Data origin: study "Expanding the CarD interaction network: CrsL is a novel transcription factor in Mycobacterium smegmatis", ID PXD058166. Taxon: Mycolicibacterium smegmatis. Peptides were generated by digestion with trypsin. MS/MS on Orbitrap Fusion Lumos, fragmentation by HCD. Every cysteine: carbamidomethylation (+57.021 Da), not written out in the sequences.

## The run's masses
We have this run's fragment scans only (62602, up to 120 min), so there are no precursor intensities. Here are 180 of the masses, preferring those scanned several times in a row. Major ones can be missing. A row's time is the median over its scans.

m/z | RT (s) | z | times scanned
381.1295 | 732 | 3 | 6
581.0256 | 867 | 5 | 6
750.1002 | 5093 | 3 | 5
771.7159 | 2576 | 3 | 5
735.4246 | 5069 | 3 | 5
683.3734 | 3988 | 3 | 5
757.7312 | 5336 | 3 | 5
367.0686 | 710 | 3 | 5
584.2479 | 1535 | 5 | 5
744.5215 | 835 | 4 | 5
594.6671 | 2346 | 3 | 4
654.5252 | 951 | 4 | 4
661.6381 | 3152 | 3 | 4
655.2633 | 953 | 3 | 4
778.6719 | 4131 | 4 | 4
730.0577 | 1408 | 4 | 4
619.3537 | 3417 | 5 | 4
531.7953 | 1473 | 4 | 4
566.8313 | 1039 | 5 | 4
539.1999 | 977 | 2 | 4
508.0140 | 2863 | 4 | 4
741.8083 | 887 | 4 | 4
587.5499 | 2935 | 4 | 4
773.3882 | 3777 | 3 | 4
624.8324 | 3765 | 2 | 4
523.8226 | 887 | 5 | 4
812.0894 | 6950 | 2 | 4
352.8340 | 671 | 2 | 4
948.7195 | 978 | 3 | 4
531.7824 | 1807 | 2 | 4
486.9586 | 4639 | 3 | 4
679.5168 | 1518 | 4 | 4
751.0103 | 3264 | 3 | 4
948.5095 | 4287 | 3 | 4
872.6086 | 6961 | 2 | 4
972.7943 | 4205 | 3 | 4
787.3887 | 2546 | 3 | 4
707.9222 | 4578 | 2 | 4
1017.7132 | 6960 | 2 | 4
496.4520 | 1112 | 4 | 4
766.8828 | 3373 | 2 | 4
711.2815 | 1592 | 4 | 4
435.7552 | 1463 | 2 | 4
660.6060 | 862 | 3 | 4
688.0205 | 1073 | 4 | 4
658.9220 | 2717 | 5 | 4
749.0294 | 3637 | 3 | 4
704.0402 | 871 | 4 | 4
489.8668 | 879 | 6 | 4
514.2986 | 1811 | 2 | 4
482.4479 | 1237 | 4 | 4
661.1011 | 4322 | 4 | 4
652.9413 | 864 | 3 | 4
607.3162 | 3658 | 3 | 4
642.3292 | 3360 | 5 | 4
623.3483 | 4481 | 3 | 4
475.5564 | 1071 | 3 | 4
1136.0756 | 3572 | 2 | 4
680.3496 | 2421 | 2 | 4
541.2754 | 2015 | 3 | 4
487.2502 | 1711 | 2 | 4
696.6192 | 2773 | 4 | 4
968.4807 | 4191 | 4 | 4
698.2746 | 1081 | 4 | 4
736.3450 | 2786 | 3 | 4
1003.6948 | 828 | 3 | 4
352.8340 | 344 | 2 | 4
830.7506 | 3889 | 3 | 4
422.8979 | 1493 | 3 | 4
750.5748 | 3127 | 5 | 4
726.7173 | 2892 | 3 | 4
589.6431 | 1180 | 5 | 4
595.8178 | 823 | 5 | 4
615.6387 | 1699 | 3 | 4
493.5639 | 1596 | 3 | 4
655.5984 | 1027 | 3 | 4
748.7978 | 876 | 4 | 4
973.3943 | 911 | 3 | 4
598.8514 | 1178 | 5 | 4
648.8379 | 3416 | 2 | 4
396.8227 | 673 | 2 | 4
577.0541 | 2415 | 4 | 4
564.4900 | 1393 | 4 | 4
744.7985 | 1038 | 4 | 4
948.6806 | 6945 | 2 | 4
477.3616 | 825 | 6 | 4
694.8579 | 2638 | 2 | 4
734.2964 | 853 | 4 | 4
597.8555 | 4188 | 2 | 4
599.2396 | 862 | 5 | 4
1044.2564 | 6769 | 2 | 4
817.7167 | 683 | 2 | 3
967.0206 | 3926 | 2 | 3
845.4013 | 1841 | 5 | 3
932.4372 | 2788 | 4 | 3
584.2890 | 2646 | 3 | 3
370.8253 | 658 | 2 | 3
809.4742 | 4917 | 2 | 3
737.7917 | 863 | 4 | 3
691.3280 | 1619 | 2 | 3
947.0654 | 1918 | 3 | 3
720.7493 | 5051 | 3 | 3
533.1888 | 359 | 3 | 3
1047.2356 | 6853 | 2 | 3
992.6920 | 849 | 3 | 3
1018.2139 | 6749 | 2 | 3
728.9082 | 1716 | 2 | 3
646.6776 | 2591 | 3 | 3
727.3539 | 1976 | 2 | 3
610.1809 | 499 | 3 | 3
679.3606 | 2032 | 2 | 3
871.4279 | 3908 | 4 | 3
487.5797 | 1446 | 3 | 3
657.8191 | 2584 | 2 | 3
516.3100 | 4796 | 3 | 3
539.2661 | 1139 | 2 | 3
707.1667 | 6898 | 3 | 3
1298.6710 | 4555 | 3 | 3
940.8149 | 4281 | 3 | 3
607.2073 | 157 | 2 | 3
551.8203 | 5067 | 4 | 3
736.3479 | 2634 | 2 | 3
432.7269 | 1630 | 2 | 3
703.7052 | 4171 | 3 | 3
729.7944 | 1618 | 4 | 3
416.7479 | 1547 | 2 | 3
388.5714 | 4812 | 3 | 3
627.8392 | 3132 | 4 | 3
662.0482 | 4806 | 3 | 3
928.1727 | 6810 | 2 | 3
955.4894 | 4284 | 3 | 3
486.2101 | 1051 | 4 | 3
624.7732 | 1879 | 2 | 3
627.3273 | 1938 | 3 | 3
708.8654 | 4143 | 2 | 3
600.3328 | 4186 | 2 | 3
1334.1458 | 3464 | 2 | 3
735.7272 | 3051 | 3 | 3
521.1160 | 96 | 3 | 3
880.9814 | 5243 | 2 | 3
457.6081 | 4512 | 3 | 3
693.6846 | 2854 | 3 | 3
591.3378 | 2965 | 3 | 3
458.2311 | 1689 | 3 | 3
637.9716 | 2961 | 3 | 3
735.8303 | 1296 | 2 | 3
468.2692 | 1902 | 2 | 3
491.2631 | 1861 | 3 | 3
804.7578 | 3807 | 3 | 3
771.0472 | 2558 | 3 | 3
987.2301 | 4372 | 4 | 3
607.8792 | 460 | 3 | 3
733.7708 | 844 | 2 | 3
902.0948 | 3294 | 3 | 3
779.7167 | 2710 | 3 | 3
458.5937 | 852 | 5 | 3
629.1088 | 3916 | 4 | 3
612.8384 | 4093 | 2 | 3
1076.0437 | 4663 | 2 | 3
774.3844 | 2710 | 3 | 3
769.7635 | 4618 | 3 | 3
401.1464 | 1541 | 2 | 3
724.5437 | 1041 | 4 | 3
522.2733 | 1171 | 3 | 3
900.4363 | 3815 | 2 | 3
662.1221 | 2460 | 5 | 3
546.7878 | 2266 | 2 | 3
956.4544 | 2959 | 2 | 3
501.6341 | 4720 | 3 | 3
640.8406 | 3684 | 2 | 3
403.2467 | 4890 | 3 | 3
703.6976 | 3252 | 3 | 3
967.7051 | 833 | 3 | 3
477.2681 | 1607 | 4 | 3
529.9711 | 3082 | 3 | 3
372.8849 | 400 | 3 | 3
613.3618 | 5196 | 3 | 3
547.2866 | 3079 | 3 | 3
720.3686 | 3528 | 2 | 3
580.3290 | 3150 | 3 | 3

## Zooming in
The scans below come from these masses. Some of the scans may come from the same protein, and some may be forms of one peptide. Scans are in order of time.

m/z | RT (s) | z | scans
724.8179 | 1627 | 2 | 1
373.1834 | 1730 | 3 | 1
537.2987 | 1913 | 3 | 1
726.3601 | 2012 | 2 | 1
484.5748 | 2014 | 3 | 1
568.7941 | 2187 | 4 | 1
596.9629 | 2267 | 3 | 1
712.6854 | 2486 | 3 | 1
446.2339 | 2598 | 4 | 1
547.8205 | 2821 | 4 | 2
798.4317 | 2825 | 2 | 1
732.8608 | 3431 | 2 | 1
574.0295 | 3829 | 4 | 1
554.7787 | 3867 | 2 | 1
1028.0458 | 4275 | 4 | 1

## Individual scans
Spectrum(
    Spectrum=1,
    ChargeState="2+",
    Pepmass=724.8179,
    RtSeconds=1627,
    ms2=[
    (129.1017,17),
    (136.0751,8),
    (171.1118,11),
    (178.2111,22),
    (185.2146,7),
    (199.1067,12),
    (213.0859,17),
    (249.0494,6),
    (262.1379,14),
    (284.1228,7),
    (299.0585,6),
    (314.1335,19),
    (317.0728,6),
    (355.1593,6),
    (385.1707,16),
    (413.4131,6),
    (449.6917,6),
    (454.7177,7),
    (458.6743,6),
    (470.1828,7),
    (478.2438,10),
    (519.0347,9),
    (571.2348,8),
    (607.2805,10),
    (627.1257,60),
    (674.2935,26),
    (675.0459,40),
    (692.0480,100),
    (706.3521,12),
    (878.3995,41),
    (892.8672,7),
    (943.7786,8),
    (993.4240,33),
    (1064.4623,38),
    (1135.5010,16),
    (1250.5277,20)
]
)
Annotation: 478.2438 is y4 | 607.2805 is y5 +E | 706.3521 is y6 +V | 878.3995 is y8 +GD | 993.4240 is y9 +D | 1064.4623 is y10 +A | 1135.5010 is y11 +A | 1250.5277 is y12 +D | 674.2935 is y13^2+ +P | 199.1067 is b2 +TP | 314.1335 is b3 +D | 385.1707 is b4 +A | 571.2348 is b6 +AD | 171.1118 is a2 | 213.0859 is int PD | 284.1228 is int PDA | 355.1593 is int PDAA | 470.1828 is int PDAAD
Suggested sequence: TPDAADGDVEAMTR
Assignment confidence: 99%
Next best: none found

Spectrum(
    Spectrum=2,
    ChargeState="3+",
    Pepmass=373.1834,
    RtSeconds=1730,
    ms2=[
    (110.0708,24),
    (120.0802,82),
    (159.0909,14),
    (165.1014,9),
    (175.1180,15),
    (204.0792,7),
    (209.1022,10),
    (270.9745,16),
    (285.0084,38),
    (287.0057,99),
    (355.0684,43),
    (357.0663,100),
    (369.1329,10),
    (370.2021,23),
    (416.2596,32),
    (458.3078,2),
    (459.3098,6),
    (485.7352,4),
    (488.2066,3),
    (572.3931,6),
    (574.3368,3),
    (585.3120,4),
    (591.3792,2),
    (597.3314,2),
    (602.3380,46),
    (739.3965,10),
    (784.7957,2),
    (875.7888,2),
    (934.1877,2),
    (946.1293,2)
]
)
Annotation: 175.1180 is y1 +R | 416.2596 is y4 +GLA | 602.3380 is y5 +W | 739.3965 is y6 +H | 370.2021 is y6^2+ | 485.7352 is y8^2+ +CA | 585.3120 is y5-NH3 | 209.1022 is int AH | 369.1329 is int CAH | 110.0708 is imm H | 120.0802 is imm F | 159.0909 is imm W
Suggested sequence: FCAHWGLAR
Assignment confidence: 99%
Next best: none found

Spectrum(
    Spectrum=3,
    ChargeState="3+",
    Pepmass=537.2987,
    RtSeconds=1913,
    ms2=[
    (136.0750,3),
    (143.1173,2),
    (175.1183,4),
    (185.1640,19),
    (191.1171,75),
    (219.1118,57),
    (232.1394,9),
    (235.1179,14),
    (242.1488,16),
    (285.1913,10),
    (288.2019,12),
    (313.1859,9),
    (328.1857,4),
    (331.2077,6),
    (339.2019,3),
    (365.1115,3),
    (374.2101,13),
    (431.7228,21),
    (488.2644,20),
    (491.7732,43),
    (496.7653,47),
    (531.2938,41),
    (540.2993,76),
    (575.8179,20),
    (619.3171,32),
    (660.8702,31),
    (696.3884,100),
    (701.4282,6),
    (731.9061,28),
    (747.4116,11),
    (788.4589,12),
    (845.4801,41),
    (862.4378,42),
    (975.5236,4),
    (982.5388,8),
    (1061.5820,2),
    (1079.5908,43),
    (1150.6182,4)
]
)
Annotation: 175.1183 is y1 +R | 232.1394 is y2 +G | 331.2077 is y3 +V | 701.4282 is y7 | 788.4589 is y8 +S | 845.4801 is y9 +G | 982.5388 is y10 +H | 491.7732 is y10^2+ | 1079.5908 is y11 +P | 540.2993 is y11^2+ | 1150.6182 is y12 +A | 575.8179 is y12^2+ | 660.8702 is y14^2+ +GL | 696.3884 is y15^2+ +A | 731.9061 is y16^2+ +A | 219.1118 is b2 +FA | 531.2938 is b6 | 1061.5820 is y11-H2O | 191.1171 is a2 | 235.1179 is int PH | 242.1488 is int AGL | 313.1859 is int AAGL | 339.2019 is int GLAP
Suggested sequence: FAAGLAPHGSGTVLVGR
Assignment confidence: 99%
Next best: none found

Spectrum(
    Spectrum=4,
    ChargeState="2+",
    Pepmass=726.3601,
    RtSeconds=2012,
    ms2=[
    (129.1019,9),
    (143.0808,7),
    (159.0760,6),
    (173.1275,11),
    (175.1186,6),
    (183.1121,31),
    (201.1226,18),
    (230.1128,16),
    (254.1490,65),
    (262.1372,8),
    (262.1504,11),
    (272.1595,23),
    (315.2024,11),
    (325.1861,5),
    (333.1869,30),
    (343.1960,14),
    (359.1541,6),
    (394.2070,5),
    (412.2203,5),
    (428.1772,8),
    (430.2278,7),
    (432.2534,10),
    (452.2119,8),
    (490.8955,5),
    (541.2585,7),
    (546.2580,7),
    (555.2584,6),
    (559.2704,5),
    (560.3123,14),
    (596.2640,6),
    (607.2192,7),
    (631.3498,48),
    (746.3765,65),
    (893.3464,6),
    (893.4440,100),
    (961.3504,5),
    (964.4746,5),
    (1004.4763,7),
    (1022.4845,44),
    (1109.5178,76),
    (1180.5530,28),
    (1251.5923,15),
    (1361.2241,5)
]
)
Annotation: 175.1186 is y1 +R | 262.1504 is y2 +S | 333.1869 is y3 +A | 432.2534 is y4 +V | 560.3123 is y5 +Q | 631.3498 is y6 +A | 746.3765 is y7 +D | 893.4440 is y8 +F | 1022.4845 is y9 +E | 1109.5178 is y10 +S | 555.2584 is y10^2+ | 1180.5530 is y11 +A | 1251.5923 is y12 +A | 201.1226 is b2 +LS | 272.1595 is b3 +A | 343.1960 is b4 +A | 430.2278 is b5 +S | 559.2704 is b6 +E | 1004.4763 is y9-H2O | 546.2580 is y10-H2O^2+ | 183.1121 is b2-H2O | 254.1490 is b3-H2O | 325.1861 is b4-H2O | 412.2203 is b5-H2O | 541.2585 is b6-H2O | 173.1275 is a2 | 315.2024 is a4 | 143.0808 is int AA | 159.0760 is int SA | 230.1128 is int SAA | 359.1541 is int AASE
Suggested sequence: LSAASEFDAQVASR
Assignment confidence: 99%
Next best: none found

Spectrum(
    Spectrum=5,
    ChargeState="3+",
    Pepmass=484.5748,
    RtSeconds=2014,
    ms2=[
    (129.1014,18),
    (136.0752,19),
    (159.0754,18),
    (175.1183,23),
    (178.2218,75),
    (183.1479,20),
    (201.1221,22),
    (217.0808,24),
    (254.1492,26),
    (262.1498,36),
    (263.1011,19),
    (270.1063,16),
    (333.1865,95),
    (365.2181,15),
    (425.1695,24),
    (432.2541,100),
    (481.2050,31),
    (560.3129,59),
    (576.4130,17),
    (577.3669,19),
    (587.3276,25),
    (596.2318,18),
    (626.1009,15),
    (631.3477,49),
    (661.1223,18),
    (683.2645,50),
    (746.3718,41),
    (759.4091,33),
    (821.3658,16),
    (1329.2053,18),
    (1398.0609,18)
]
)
The same neutral mass as scan 4, at another charge and at about the same time. The peaks in common include that scan's b2, y1, y2, y3, y4, y5, y6 and y7.
Annotation: 175.1183 is y1 +R | 262.1498 is y2 +S | 333.1865 is y3 +A | 432.2541 is y4 +V | 560.3129 is y5 +Q | 631.3477 is y6 +A | 746.3718 is y7 +D | 201.1221 is b2 +LS | 821.3658 is b8 | 254.1492 is b3-H2O | 159.0754 is int SA | 217.0808 is int SE | 263.1011 is int FD
Suggested sequence: LSAASEFDAQVASR
Assignment confidence: 99%
Next best: none found

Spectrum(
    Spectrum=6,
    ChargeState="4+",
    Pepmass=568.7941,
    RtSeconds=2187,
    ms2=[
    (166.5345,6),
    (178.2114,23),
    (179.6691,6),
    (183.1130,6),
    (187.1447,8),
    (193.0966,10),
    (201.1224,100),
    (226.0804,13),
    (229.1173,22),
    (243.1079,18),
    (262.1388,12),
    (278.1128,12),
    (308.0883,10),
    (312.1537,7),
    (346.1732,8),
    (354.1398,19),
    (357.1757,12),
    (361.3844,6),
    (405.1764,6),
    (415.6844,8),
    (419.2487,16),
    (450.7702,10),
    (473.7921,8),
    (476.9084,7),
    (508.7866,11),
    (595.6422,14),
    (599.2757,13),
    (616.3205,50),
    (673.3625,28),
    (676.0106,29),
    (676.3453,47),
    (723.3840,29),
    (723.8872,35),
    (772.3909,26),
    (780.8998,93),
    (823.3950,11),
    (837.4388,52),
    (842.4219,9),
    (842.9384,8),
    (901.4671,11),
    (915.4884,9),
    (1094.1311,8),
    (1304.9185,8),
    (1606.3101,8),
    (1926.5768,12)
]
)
Annotation: 450.7702 is y7^2+ | 616.3205 is y10^2+ +TDD | 723.3840 is y12^2+ +TL | 780.8998 is y13^2+ +D | 837.4388 is y14^2+ +I | 901.4671 is y15^2+ +Q | 229.1173 is b2 +DL | 357.1757 is b3 +Q | 599.2757 is b5 +NQ | 772.3909 is y13-NH3^2+ | 201.1224 is a2 | 243.1079 is int QN | 723.8872 is y12^2+ 13C
Suggested sequence: DLQNQIDTLTDDKNRLNQK
Assignment confidence: 90%
Next best: none found

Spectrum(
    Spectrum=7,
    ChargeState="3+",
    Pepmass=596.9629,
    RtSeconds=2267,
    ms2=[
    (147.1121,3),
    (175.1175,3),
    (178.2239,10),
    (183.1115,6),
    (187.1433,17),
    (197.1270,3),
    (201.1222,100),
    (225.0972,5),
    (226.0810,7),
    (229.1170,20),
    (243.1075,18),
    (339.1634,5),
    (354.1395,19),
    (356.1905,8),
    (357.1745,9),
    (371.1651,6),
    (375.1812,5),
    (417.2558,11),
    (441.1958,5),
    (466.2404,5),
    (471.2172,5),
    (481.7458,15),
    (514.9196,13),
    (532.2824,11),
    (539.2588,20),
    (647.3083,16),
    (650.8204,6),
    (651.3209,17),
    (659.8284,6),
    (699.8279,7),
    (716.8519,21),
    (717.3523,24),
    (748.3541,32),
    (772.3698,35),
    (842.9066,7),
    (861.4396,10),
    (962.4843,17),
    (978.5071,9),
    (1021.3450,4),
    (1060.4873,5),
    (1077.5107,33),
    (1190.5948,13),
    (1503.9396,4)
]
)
Relative to scan 6, this peptide measures about 483.28 Da lighter. The peaks in common include that scan's b2 and b3. Shifted by that mass, divided by the ion's charge: scan 6's y12^2+ to 481.7458 (y8^2+ here), y13^2+ to 539.2588 (y9^2+ here), y15^2+ to 659.8284 (y11^2+ here).
Annotation: 175.1175 is y1 +R | 417.2558 is y3 +KN | 532.2824 is y4 +D | 647.3083 is y5 +D | 748.3541 is y6 +T | 861.4396 is y7 +L | 962.4843 is y8 +T | 481.7458 is y8^2+ | 1077.5107 is y9 +D | 539.2588 is y9^2+ | 1190.5948 is y10 +I | 659.8284 is y11^2+ +Q | 716.8519 is y12^2+ +N | 229.1170 is b2 +DL | 357.1745 is b3 +Q | 471.2172 is b4 +N | 1060.4873 is y9-NH3 | 650.8204 is y11-H2O^2+ | 651.3209 is y11-NH3^2+ | 772.3698 is y13-NH3^2+ | 339.1634 is b3-H2O | 201.1222 is a2 | 243.1075 is int QN | 356.1905 is int LQN | 371.1651 is int QNQ | 717.3523 is y12^2+ 13C
Suggested sequence: DLQNQIDTLTDDKNR
Assignment confidence: 99%
Next best: none found

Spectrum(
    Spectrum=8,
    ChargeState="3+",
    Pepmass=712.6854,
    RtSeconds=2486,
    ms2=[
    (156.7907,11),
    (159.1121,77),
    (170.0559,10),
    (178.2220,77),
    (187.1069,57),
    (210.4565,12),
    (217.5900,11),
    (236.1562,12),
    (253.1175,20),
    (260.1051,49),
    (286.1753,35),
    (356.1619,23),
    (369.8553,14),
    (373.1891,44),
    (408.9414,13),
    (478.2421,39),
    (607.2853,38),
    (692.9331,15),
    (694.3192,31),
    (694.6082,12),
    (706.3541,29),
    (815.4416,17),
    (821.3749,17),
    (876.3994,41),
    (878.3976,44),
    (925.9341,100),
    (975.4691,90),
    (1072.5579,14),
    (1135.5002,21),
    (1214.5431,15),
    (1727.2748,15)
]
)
Compared with scan 1, this peptide measures about 687.41 Da heavier. Shared peaks include scan 1's y4, y5, y6, y8 and y11.
Annotation: 478.2421 is y4 | 607.2853 is y5 +E | 706.3541 is y6 +V | 821.3749 is y7 +D | 878.3976 is y8 +G | 1135.5002 is y11 +AAD | 876.3994 is y16^2+ | 925.9341 is y17^2+ +V | 975.4691 is y18^2+ +V | 187.1069 is b2 +SV | 286.1753 is b3 +V | 159.1121 is a2
Suggested sequence: SVVVFRTPDAADGDVEAMTR
Assignment confidence: 99%
Next best: none found

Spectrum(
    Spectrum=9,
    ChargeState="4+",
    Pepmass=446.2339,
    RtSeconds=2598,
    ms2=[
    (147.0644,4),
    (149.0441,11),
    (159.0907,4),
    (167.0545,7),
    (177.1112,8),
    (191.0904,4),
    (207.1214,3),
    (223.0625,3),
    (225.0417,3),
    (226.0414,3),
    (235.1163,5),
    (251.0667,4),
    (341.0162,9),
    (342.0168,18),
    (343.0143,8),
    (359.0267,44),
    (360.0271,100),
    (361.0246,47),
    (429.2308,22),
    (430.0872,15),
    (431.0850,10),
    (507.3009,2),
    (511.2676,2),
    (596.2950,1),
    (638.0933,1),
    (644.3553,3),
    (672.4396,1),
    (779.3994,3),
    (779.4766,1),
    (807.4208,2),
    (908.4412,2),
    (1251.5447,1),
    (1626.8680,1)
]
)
Annotation: 507.3009 is y4 | 644.3553 is y5 +H | 807.4208 is y6 +Y | 159.0907 is imm W
Suggested sequence: IVWGGYDAIYHFGRK
Assignment confidence: 60%
Next best: none found

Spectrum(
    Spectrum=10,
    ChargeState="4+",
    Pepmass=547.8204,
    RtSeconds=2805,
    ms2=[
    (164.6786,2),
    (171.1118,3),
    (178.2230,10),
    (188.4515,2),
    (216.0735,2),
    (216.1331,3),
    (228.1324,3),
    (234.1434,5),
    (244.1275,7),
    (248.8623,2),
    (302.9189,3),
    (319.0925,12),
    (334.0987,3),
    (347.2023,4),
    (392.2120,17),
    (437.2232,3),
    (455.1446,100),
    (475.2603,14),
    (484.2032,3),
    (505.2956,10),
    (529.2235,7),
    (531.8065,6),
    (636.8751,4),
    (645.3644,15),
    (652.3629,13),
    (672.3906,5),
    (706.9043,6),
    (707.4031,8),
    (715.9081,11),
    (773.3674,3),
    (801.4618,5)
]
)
Annotation: 347.2023 is y3 +ATR | 475.2603 is y4 +Q | 645.3644 is y6 +GI | 531.8065 is b9^2+ | 636.8751 is b11^2+ +PL | 672.3906 is b12^2+ +A | 715.9081 is b13^2+ +S | 706.9043 is b13-H2O^2+ | 707.4031 is b13-H2O^2+ 13C
Suggested sequence: KRPLPFPPEPLASIGIQATR
Assignment confidence: 90%
Next best: none found

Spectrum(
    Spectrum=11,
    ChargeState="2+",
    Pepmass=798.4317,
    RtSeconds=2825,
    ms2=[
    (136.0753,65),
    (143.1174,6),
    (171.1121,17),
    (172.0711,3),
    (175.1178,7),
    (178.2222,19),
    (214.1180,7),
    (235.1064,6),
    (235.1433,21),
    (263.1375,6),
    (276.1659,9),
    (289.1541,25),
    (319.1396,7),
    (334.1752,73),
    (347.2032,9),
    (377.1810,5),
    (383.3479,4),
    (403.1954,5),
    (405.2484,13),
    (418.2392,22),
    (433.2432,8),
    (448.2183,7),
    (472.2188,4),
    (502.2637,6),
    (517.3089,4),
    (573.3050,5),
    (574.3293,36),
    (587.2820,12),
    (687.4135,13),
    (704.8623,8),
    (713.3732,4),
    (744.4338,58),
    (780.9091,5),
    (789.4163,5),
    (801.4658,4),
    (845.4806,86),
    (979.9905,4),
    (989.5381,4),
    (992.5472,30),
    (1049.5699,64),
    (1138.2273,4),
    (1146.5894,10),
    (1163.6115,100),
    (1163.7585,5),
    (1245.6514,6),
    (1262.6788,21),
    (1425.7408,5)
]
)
Annotation: 175.1178 is y1 +R | 276.1659 is y2 +T | 347.2032 is y3 +A | 418.2392 is y4 +A | 517.3089 is y5 +V | 574.3293 is y6 +G | 687.4135 is y7 +L | 744.4338 is y8 +G | 845.4806 is y9 +T | 992.5472 is y10 +F | 1049.5699 is y11 +G | 1163.6115 is y12 +N | 1262.6788 is y13 +V | 1425.7408 is y14 +Y | 713.3732 is y14^2+ | 171.1121 is b2 +VA | 334.1752 is b3 +Y | 433.2432 is b4 +V | 1146.5894 is y12-NH3 | 573.3050 is y12-H2O^2+ | 1245.6514 is y13-NH3 | 704.8623 is y14-NH3^2+ | 587.2820 is b6-NH3 | 143.1174 is a2 | 405.2484 is a4 | 789.4163 is p-H2O^2+ | 172.0711 is int NG | 214.1180 is int VN | 235.1064 is int AY | 235.1433 is int YV-CO | 263.1375 is int YV | 319.1396 is int NGF | 377.1810 is int YVN | 448.2183 is int AYVN | 136.0753 is imm Y
Suggested sequence: VAYVNGFTGLGVAATR
Assignment confidence: 99%
Next best: none found

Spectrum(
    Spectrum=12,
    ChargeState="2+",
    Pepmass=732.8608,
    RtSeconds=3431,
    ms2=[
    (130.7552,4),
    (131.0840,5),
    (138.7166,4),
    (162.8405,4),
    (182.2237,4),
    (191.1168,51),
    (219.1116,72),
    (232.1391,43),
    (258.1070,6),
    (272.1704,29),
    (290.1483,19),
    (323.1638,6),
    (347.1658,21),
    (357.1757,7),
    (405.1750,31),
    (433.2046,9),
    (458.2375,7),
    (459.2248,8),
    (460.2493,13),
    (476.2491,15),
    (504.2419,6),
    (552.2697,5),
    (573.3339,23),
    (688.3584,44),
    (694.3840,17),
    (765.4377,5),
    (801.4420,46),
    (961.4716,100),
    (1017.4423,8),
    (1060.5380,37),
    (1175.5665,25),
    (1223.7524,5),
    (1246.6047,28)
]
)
Annotation: 232.1391 is y2 +GR | 347.1658 is y3 +D | 460.2493 is y4 +L | 573.3339 is y5 +L | 688.3584 is y6 +D | 801.4420 is y7 +L | 961.4716 is y8 +C | 1060.5380 is y9 +V | 1175.5665 is y10 +D | 1246.6047 is y11 +A | 219.1116 is b2 +FA | 290.1483 is b3 +A | 405.1750 is b4 +D | 504.2419 is b5 +V | 191.1168 is a2 | 476.2491 is a5 | 258.1070 is int AAD | 357.1757 is int AADV
Suggested sequence: FAADVCLDLLDGR
Assignment confidence: 99%
Next best: none found

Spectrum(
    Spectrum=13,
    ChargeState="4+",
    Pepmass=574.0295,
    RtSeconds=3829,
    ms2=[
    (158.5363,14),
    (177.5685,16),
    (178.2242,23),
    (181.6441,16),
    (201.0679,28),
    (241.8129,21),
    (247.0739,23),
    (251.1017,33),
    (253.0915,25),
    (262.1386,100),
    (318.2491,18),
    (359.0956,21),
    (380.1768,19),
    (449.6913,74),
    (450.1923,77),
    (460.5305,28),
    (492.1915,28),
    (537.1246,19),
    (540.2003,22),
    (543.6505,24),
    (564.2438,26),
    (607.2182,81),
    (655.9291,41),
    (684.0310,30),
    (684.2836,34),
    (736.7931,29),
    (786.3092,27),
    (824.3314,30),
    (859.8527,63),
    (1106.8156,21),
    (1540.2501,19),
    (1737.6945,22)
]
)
Annotation: no ion series assigned
Suggested sequence: none found

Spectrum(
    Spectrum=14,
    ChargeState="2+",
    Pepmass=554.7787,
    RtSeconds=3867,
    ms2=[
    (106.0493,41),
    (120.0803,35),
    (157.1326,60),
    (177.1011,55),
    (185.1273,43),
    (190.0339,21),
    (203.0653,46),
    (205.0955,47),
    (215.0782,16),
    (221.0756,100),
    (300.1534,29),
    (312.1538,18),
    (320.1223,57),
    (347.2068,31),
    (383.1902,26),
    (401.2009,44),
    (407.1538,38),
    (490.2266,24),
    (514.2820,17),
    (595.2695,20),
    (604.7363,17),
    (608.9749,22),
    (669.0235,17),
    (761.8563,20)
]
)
Annotation: 106.0493 is y1 +S | 221.0756 is y2 +D | 595.2695 is y6 | 185.1273 is b2 +AL | 300.1534 is b3 +D | 401.2009 is b4 +T | 514.2820 is b5 +L | 203.0653 is y2-H2O | 407.1538 is y4-H2O | 383.1902 is b4-H2O | 157.1326 is a2 | 177.1011 is int GF-CO | 205.0955 is int GF | 320.1223 is int GFD | 120.0803 is imm F
Suggested sequence: ALDTLGLGFDS
Assignment confidence: 99%
Next best: none found

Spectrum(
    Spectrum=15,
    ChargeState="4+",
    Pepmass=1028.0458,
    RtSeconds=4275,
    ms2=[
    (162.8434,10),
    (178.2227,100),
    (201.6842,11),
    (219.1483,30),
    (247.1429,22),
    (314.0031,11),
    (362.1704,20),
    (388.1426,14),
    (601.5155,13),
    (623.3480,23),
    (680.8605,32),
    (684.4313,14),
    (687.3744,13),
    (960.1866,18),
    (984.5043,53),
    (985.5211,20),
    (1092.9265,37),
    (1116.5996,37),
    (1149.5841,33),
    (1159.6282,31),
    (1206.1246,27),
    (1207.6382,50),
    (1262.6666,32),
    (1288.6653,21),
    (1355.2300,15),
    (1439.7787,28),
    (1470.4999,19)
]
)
Annotation: 623.3480 is y11^2+ | 680.8605 is y12^2+ +D | 984.5043 is y19^2+ | 1149.5841 is y22^2+ +DKS | 1206.1246 is y23^2+ +I | 1262.6666 is y24^2+ +L | 1439.7787 is y28^2+ | 960.1866 is y28^3+ | 1092.9265 is y32^3+ | 1116.5996 is y33^3+ +A | 247.1429 is b2 +FV | 362.1704 is b3 +D | 219.1483 is a2 | 388.1426 is int DQGS
Suggested sequence: FVDQGSQAGDLLGIALLIDKSPGAAPVDDSQRDTVLSALR
Assignment confidence: 90%
Next best: none found

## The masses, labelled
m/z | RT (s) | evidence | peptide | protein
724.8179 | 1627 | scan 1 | TPDAADGDVEAMTR | Channel-forming protein (I7GC18)
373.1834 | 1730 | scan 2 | FCAHWGLAR | Oxidoreductase (A0QYH8)
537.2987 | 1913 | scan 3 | FAAGLAPHGSGTVLVGR | Channel-forming protein (I7GC18)
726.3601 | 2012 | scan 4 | LSAASEFDAQVASR | Channel-forming protein (I7GC18)
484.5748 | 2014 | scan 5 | LSAASEFDAQVASR | Channel-forming protein (I7GC18)
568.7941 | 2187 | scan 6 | DLQNQIDTLTDDKNRLNQK | Channel-forming protein (I7GC18)
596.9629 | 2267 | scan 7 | DLQNQIDTLTDDKNR | Channel-forming protein (I7GC18)
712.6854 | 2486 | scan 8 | SVVVFRTPDAADGDVEAMTR | Channel-forming protein (I7GC18)
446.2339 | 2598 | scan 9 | IVWGGYDAIYHFGRK (uncertain) | Oxidoreductase (A0QYH8), if the peptide is right
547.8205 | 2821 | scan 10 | KRPLPFPPEPLASIGIQATR | Oxidoreductase (A0QYH8)
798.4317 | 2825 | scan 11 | VAYVNGFTGLGVAATR | Oxidoreductase (A0QYH8)
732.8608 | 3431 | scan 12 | FAADVCLDLLDGR | Oxidoreductase (A0QYH8)
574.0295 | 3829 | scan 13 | unlabelled | -
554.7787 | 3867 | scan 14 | ALDTLGLGFDS | Oxidoreductase (A0QYH8)
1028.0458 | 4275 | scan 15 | FVDQGSQAGDLLGIALLIDKSPGAAPVDDSQRDTVLSALR | Channel-forming protein (I7GC18)

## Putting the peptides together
- Scans 1, 3, 4, 5, 6, 7, 8 and 15: 7 peptides of Channel-forming protein (MSMEI_3657, I7GC18). These scans cover residues 43-75, 85-104, 151-190 and 230-246 of its 308 residues.
- Scans 2, 10, 11, 12 and 14: 5 peptides of Oxidoreductase (MSMEG_3663, A0QYH8). These scans cover residues 371-379, 383-411, 423-442 and 461-471 of its 471 residues. Scan 9 may belong here too.